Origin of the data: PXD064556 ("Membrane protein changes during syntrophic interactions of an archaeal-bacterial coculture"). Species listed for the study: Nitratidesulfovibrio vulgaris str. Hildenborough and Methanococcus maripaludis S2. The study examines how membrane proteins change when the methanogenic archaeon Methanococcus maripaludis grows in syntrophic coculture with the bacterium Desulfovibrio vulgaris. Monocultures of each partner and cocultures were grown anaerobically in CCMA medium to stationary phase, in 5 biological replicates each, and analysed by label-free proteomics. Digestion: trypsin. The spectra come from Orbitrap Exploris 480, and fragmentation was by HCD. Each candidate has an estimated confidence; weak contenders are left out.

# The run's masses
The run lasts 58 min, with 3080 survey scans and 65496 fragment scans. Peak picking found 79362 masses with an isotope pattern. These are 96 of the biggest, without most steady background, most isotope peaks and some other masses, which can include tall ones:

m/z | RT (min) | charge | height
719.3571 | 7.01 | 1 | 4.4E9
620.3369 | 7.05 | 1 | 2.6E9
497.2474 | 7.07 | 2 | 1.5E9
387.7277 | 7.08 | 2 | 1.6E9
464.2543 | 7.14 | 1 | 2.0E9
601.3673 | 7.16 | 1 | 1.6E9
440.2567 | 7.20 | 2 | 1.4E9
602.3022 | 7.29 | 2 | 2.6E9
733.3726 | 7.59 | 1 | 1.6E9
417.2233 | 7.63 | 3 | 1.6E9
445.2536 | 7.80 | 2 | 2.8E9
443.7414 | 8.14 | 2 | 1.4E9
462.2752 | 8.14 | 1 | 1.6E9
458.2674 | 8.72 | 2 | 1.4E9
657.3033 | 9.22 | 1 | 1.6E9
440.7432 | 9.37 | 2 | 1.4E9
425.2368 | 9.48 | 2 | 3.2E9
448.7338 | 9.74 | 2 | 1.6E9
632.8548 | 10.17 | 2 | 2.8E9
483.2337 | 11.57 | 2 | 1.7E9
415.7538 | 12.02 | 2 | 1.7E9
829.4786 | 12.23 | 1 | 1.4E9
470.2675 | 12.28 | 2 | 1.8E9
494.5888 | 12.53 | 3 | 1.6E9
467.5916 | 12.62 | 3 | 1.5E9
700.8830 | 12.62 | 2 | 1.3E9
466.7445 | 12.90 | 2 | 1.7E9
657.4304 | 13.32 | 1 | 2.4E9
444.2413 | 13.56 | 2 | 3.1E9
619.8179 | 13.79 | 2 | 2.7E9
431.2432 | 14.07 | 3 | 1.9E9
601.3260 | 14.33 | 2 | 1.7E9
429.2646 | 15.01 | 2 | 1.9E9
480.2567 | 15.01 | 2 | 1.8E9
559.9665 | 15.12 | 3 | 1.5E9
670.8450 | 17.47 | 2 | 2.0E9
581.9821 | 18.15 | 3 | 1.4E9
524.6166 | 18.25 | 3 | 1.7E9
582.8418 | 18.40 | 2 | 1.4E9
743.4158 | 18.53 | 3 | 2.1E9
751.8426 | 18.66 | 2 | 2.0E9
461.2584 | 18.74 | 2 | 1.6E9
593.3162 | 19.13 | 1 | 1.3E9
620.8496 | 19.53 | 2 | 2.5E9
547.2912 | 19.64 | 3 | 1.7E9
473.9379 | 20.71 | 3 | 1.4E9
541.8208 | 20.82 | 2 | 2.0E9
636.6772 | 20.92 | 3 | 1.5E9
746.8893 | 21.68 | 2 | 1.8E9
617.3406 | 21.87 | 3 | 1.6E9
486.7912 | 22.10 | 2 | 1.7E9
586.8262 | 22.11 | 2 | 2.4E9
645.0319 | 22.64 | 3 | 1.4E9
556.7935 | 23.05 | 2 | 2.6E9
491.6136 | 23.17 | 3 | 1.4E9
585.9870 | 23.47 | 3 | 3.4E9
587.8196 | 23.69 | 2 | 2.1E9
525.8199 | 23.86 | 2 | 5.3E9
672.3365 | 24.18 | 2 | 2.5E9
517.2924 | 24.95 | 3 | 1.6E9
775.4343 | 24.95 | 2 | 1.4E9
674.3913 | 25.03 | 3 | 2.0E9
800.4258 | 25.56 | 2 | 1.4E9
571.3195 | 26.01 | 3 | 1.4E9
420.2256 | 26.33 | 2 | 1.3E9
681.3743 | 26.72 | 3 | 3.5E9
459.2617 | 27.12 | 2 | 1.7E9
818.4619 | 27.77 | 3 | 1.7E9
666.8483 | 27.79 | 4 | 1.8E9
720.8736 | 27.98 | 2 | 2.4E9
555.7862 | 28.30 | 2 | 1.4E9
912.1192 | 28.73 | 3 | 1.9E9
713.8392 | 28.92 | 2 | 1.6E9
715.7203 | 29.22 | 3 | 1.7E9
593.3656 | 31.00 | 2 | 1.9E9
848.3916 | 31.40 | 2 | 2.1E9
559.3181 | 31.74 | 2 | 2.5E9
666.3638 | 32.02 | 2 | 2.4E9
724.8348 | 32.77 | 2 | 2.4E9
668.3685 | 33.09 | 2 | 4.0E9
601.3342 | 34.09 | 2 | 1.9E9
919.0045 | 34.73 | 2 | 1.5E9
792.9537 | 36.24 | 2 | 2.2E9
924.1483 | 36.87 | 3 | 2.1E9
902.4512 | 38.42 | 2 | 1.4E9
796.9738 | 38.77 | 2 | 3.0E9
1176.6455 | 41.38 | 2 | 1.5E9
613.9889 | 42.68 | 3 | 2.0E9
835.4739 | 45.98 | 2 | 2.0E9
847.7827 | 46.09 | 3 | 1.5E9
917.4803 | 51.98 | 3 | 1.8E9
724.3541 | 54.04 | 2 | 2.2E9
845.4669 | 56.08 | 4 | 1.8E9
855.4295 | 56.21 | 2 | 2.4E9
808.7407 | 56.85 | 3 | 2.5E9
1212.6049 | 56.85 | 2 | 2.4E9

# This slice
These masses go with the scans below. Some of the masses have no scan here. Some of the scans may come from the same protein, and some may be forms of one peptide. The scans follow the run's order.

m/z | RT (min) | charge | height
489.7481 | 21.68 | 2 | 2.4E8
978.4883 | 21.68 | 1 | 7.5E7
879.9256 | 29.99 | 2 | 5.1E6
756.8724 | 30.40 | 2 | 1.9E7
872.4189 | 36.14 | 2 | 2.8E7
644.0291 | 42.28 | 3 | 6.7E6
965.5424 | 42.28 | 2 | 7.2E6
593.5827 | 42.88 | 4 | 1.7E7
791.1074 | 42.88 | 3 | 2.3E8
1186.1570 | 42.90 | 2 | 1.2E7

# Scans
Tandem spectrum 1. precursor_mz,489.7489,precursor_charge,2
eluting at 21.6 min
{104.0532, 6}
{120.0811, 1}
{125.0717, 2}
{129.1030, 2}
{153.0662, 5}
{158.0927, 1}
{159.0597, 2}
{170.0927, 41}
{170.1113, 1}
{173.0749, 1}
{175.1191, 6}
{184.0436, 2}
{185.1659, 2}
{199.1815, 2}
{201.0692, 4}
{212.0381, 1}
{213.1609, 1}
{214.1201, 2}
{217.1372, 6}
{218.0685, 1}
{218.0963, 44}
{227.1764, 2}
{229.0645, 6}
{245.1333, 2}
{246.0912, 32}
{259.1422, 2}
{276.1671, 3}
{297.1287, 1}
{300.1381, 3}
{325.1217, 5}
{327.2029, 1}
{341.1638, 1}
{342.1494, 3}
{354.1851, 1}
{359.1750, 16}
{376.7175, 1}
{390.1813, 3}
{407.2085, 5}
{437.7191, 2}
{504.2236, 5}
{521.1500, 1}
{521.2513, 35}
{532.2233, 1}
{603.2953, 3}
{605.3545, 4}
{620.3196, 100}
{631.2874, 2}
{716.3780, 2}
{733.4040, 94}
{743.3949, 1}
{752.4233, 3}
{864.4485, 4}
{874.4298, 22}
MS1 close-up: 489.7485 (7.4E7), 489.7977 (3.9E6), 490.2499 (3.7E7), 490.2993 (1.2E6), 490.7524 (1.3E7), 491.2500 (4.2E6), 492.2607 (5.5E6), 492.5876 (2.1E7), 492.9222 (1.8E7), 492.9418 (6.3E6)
Sequence: NMIVNMTR
Match probability: 0.99
Source protein: Elongation factor 2 (fusA, Q6LXI2)
What each peak is: imm M 104.0532; y_1-17 158.0927; y_1 175.1191; int. IV-28 185.1659; int. IV 213.1609; int. VN 214.1201; int. MI-28 217.1372; a_2 218.0963; b_2-17 229.0645; int. MI 245.1333; b_2 246.0912; y_2-17 259.1422; y_2 276.1671; int. IVN 327.2029; b_3-18 341.1638; b_3-17 342.1494; b_3 359.1750; y_3-17 390.1813; y_3 407.2085; y_4-17 504.2236; y_4 521.2513; y_5-17 603.2953; y_5 620.3196; y_6-17 716.3780; y_6 733.4040; y_7 864.4485

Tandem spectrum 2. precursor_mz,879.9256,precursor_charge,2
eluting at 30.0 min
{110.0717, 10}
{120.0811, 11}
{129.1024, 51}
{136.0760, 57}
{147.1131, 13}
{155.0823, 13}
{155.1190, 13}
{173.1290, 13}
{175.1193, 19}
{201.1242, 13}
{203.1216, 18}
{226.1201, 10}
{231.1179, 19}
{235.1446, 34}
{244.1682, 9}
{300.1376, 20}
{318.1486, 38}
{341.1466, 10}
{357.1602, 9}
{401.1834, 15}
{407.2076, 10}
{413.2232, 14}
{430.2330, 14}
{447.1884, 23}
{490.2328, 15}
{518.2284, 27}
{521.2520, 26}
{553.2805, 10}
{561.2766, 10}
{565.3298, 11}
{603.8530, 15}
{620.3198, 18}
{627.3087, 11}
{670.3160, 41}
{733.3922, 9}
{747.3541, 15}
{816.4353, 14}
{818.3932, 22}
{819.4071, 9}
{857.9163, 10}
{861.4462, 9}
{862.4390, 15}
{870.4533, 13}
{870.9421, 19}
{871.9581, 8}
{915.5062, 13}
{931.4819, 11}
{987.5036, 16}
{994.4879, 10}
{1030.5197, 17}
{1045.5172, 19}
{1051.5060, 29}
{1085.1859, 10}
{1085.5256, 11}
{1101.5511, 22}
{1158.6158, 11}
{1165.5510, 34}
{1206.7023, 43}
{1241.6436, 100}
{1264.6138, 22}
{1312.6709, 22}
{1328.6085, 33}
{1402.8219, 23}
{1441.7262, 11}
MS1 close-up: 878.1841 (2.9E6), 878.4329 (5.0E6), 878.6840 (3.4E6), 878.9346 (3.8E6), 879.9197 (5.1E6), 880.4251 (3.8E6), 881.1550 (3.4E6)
Against scan 1, this peptide measures about 780.35 Da heavier. Shared peaks include that scan's y_1, y_3, y_4 and y_5.
Sequence: VMSIYNGNM[+15.9949]IVNMTR
Match probability: 0.99
Source protein: Elongation factor 2 (fusA, Q6LXI2)
What each peak is: imm Y 136.0760; y_1 175.1193; a_2 203.1216; b_2 231.1179; b_3-18 300.1376; b_3 318.1486; y_3 407.2076; b_4-18 413.2232; y_4 521.2520; y_5 620.3198; b_7-18 747.3541; y_7-18 862.4390; y_9-64 987.5036; y_8 994.4879; y_9 1051.5060; y_10-64 1101.5511; y_10 1165.5510; y_11-64 1264.6138; y_11 1328.6085
Likely also present: MPQPVPANANLAPLVAR, 2+, precursor 879.99. Ions: b_3 357.1602; b_5 553.2805; y_12 1206.7023; y_14 1402.8219

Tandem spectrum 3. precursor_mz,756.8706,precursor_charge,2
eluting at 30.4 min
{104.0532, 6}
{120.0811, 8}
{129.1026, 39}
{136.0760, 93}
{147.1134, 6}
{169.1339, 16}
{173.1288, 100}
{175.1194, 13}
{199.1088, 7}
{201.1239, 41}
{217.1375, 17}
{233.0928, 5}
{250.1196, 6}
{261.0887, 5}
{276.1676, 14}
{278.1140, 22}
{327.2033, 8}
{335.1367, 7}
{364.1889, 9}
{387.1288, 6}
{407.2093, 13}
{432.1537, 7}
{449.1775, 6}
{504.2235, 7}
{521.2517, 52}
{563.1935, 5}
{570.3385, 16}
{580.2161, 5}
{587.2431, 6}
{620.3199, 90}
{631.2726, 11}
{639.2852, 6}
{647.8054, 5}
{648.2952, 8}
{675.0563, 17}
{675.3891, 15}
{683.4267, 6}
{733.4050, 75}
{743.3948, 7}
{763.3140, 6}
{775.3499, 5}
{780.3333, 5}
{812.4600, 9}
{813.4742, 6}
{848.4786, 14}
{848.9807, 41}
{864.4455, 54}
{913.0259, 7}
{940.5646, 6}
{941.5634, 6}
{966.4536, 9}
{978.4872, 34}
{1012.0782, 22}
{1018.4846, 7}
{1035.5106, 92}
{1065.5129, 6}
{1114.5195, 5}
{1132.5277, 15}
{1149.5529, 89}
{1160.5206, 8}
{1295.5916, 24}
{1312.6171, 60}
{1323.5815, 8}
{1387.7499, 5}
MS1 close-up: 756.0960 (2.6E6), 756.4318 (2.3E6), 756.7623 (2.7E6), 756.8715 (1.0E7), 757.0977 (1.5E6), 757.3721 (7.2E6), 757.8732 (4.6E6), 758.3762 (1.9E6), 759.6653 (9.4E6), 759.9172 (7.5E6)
Compared with scan 1, this peptide measures about 534.24 Da heavier. Shared peaks include that scan's y_1, y_2, y_3, y_4, y_5, y_6 and y_7. Shifted by that mass: scan 1's b_2 to 780.3333 (b_7 here).
Sequence: SIYNGNMIVNMTR
Match probability: 0.99
Source protein: Elongation factor 2 (fusA, Q6LXI2)
What each peak is: imm M 104.0532; imm Y 136.0760; a_2 173.1288; y_1 175.1194; b_2 201.1239; int. YN-28 250.1196; y_2 276.1676; int. YN 278.1140; int. IVN 327.2033; int. YNG 335.1367; b_3 364.1889; y_3 407.2093; int. YNGN 449.1775; y_4-17 504.2235; y_4 521.2517; y_5 620.3199; y_11-18^2 647.8054; y_11-17^2 648.2952; y_6 733.4050; b_7-17 763.3140; b_7 780.3333; y_7 864.4455; y_8 978.4872; y_9-17 1018.4846; y_9 1035.5106; y_10-17 1132.5277; y_10 1149.5529; y_11-17 1295.5916; y_11 1312.6171

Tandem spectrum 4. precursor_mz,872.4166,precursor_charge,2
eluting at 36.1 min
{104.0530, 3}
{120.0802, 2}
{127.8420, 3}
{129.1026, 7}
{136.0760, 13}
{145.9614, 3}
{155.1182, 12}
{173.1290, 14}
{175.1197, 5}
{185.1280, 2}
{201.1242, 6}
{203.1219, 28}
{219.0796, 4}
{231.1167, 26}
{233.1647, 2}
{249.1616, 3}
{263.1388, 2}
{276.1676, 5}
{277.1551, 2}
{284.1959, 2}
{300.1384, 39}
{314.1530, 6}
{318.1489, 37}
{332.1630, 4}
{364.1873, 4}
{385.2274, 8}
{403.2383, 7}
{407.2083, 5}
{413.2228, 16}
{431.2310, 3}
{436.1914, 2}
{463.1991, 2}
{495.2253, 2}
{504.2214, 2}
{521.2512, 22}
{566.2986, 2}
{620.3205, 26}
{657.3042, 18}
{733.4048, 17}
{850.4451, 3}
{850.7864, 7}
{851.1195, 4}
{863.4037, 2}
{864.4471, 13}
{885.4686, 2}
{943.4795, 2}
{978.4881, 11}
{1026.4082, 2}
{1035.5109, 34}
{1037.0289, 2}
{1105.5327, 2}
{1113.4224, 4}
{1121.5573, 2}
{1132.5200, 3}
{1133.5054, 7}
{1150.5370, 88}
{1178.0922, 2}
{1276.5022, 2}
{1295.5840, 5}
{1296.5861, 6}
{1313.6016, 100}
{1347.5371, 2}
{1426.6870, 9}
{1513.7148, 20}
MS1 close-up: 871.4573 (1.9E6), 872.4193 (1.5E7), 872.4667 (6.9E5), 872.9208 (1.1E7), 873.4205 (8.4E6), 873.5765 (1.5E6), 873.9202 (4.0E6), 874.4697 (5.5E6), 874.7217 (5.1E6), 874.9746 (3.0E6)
Relative to scan 2, the neutral mass is about 15.02 Da lighter. Recurring here: scan 2's b_2, b_3, y_1, y_3, y_4 and y_5. Shifted by that mass: scan 2's y_10 to 1150.5370, y_11 to 1313.6016.
Sequence: VMSIYN[+0.9840]GNMIVNMTR
Match probability: 0.99
Source protein: Elongation factor 2 (fusA, Q6LXI2)
What each peak is: imm M 104.0530; imm Y 136.0760; int. SI-28 173.1290; y_1 175.1197; int. SI 201.1242; a_2 203.1219; int. MS 219.0796; b_2 231.1167; int. IY-28 249.1616; y_2 276.1676; int. IY 277.1551; b_3-18 300.1384; int. MSI-18 314.1530; b_3 318.1489; int. MSI 332.1630; int. SIY 364.1873; a_4 403.2383; y_3 407.2083; b_4-18 413.2228; b_4 431.2310; int. MSIY 495.2253; y_4-17 504.2214; y_4 521.2512; y_5 620.3205; y_11^2 657.3042; y_6 733.4048; y_7 864.4471; y_8 978.4881; y_9 1035.5109; y_10-18 1132.5200; y_10-17 1133.5054; y_10 1150.5370; y_11-18 1295.5840; y_11-17 1296.5861; y_11 1313.6016; y_12 1426.6870; y_13 1513.7148

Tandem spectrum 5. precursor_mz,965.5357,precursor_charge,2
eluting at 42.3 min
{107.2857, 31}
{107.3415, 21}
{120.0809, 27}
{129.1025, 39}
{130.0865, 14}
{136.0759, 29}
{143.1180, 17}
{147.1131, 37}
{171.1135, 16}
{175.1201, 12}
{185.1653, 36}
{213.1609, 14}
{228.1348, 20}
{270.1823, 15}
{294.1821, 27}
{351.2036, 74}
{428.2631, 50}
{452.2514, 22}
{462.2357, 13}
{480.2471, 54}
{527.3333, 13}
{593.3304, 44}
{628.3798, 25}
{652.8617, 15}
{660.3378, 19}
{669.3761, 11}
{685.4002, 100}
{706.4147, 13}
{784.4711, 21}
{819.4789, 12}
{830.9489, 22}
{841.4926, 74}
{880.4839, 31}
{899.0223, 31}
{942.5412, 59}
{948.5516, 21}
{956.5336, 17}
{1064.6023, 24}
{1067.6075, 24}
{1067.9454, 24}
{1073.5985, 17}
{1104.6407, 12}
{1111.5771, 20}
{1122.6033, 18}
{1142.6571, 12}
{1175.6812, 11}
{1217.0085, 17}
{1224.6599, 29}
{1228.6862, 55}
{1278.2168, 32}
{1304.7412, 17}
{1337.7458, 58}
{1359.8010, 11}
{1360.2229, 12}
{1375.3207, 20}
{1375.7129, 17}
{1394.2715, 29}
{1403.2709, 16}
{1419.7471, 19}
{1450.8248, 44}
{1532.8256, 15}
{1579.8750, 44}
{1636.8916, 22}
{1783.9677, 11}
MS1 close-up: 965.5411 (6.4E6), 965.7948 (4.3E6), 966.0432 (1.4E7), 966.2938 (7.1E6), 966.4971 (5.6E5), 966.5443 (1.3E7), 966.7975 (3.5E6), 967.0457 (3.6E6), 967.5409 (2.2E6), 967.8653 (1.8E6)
Sequence: GIVQLDEARELIIEGFK
Match probability: 0.99
Source protein: Elongation factor 2 (fusA, Q6LXI2)
What each peak is: imm F 120.0809; y_1-18 129.1025; y_1-17 130.0865; a_2 143.1180; y_1 147.1131; b_2 171.1135; int. IV-28 185.1653; int. IV 213.1609; int. VQ 228.1348; b_3 270.1823; y_2 294.1821; y_3 351.2036; y_4-18 462.2357; y_4 480.2471; y_5 593.3304; y_11^2 652.8617; b_12^2 669.3761; y_6 706.4147; y_14^2 830.9489; y_15^2 880.4839; y_8 948.5516; parent-18^2 956.5336; y_9 1104.6407; b_10 1111.5771; y_10 1175.6812; b_11 1224.6599; b_12 1337.7458; y_12 1419.7471; b_13 1450.8248; y_13 1532.8256; b_14 1579.8750; b_15 1636.8916; b_16 1783.9677

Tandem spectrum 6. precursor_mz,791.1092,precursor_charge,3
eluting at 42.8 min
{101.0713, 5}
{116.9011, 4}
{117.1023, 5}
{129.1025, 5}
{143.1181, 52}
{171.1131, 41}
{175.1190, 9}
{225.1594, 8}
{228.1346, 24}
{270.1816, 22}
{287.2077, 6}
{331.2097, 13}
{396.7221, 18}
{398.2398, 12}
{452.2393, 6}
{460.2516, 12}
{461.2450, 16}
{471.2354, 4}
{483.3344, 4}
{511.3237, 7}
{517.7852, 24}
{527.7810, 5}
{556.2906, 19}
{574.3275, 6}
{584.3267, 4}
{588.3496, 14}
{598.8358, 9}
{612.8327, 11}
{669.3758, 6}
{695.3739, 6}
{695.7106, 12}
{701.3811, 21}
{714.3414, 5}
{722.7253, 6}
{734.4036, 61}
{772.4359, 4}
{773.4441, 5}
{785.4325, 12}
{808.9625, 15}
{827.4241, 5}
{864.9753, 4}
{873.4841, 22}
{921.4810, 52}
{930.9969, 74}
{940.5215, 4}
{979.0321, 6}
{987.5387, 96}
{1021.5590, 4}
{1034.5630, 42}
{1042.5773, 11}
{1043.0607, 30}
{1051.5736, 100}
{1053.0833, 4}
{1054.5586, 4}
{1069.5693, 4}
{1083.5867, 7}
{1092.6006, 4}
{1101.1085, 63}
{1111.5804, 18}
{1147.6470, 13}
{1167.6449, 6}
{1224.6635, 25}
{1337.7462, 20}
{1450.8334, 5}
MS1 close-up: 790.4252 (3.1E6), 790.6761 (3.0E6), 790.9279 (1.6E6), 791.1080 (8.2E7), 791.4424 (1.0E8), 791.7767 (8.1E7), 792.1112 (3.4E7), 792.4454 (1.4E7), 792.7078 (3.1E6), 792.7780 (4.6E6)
Against scan 5, the neutral mass is about 441.25 Da heavier. Recurring here: scan 5's b_2, b_3, b_10, b_11, b_12, b_12^2 and b_13. Moved by the same mass, divided by the ion's charge: scan 5's y_1 to 588.3496 (y_5 here), y_4 to 921.4810 (y_8 here), y_5 to 1034.5630 (y_9 here), y_6 to 1147.6470 (y_10 here), y_11^2 to 873.4841 (y_15^2 here).
Sequence: GIVQLDEARELIIEGFKEGVR
Match probability: 0.99
Source protein: Elongation factor 2 (fusA, Q6LXI2)
What each peak is: imm Q 101.0713; a_2 143.1181; b_2 171.1131; y_1 175.1190; int. VQ 228.1346; b_3 270.1816; y_3 331.2097; y_7^2 396.7221; b_4 398.2398; y_8-18^2 452.2393; y_4 460.2516; y_8^2 461.2450; b_5 511.3237; y_9^2 517.7852; b_10^2 556.2906; y_10^2 574.3275; y_5 588.3496; b_11^2 612.8327; b_12^2 669.3758; y_18^3 701.3811; y_19^3 734.4036; y_13^2 773.4441; parent-17^3 785.4325; y_14^2 808.9625; y_15-17^2 864.9753; y_15^2 873.4841; y_8 921.4810; y_16^2 930.9969; y_17-17^2 979.0321; y_17^2 987.5387; y_9 1034.5630; y_18-17^2 1043.0607; y_18^2 1051.5736; a_10 1083.5867; y_19-17^2 1092.6006; y_19^2 1101.1085; b_10 1111.5804; y_10 1147.6470; b_11 1224.6635; b_12 1337.7462; b_13 1450.8334

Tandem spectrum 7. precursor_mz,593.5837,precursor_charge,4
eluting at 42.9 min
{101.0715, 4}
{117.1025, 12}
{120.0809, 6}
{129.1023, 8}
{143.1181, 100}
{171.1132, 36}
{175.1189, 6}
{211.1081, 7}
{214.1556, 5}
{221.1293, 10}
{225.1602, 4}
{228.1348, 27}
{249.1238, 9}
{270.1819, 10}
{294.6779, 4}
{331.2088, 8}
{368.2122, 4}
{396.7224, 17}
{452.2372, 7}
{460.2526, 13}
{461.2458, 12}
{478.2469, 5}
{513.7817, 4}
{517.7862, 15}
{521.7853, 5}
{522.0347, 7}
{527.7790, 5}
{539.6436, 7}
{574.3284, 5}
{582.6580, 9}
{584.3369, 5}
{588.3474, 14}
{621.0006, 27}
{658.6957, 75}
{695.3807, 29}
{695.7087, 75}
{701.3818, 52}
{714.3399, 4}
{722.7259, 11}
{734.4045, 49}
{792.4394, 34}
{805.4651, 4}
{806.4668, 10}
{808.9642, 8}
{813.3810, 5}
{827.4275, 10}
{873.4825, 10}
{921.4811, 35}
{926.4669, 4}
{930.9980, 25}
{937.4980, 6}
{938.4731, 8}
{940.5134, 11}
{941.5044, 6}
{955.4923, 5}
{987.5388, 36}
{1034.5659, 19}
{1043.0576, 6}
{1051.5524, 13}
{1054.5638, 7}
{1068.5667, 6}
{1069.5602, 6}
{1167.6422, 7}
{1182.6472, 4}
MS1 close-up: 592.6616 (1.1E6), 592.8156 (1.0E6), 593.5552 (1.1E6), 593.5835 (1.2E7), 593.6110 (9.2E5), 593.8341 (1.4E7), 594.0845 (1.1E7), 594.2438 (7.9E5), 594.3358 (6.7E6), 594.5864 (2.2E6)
The same neutral mass as scan 6, in a different charge state and at about the same time. The peaks in common include that scan's y_9^2, y_10^2, y_14^2, y_15^2, y_16^2, y_17^2, y_18^3 and y_19^3.
Sequence: GIVQLDEARELIIEGFKEGVR
Match probability: 0.99
Source protein: Elongation factor 2 (fusA, Q6LXI2)
What each peak is: imm Q 101.0715; imm F 120.0809; a_2 143.1181; b_2 171.1132; y_1 175.1189; int. VQ 228.1348; b_3 270.1819; y_5^2 294.6779; y_3 331.2088; y_6^2 368.2122; y_7^2 396.7224; y_8-18^2 452.2372; y_4 460.2526; y_8^2 461.2458; y_9^2 517.7862; y_14^3 539.6436; y_10^2 574.3284; y_15^3 582.6580; y_5 588.3474; y_16^3 621.0006; y_17^3 658.6957; y_18^3 701.3818; y_19^3 734.4045; y_7 792.4394; y_14^2 808.9642; y_15^2 873.4825; y_8 921.4811; y_16^2 930.9980; y_17^2 987.5388; y_9 1034.5659; y_18-17^2 1043.0576

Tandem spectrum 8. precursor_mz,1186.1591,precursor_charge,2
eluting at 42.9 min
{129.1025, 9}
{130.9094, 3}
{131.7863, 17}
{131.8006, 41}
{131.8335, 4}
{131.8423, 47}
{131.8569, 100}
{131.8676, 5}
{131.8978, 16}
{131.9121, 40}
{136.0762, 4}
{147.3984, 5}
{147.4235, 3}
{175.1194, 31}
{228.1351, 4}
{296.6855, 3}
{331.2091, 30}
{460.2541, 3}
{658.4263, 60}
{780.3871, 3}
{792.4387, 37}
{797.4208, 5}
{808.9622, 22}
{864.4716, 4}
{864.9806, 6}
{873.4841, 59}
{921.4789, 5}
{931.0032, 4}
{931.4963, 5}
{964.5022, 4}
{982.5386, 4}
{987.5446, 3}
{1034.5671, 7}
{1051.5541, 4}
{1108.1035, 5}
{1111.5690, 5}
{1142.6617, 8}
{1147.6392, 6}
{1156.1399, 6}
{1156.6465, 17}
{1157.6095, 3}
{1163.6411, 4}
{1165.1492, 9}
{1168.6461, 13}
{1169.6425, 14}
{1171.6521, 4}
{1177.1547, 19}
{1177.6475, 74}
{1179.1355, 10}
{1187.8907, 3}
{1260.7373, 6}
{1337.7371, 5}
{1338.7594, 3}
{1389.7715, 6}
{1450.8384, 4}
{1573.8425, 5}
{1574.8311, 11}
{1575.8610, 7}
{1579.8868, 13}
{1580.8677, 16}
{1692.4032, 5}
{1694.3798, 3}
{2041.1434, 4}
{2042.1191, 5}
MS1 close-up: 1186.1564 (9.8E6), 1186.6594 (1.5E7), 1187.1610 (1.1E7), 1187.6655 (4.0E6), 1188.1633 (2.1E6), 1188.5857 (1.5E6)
Same neutral mass as scan 7, in a different charge state and at about the same time. The peaks in common include that scan's y_4, y_7, y_8, y_9, y_14^2, y_15^2, y_16^2 and y_17^2.
Sequence: GIVQLDEARELIIEGFKEGVR
Match probability: 0.99
Source protein: Elongation factor 2 (fusA, Q6LXI2)
What each peak is: y_1 175.1194; int. VQ 228.1351; y_3 331.2091; y_4 460.2541; y_7 792.4387; y_14^2 808.9622; y_15-18^2 864.4716; y_15-17^2 864.9806; y_15^2 873.4841; y_8 921.4789; y_16^2 931.0032; b_9-18 964.5022; b_9 982.5386; y_17^2 987.5446; y_9 1034.5671; y_18^2 1051.5541; b_10 1111.5690; y_10 1147.6392; parent-18^2 1177.1547; parent-17^2 1177.6475; y_11 1260.7373; b_12 1337.7371; y_12 1389.7715; b_13 1450.8384; b_14 1579.8868

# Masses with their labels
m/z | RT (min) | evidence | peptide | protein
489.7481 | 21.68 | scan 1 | NMIVNMTR | fusA
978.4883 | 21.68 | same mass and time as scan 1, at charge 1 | NMIVNMTR | fusA
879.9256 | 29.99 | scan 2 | VMSIYNGNM[+15.9949]IVNMTR | fusA
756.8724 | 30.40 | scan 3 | SIYNGNMIVNMTR | fusA
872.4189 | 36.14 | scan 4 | VMSIYN[+0.9840]GNMIVNMTR | fusA
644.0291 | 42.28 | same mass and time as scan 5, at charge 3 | GIVQLDEARELIIEGFK | fusA
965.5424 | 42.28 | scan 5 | GIVQLDEARELIIEGFK | fusA
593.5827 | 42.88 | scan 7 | GIVQLDEARELIIEGFKEGVR | fusA
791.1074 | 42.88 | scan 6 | GIVQLDEARELIIEGFKEGVR | fusA
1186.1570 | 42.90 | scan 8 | GIVQLDEARELIIEGFKEGVR | fusA

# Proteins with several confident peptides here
- Scans 1, 2, 3, 4, 5, 6, 7 and 8: 5 peptides of Elongation factor 2 (fusA, Q6LXI2). These scans cover residues 541-576 of its 727 residues.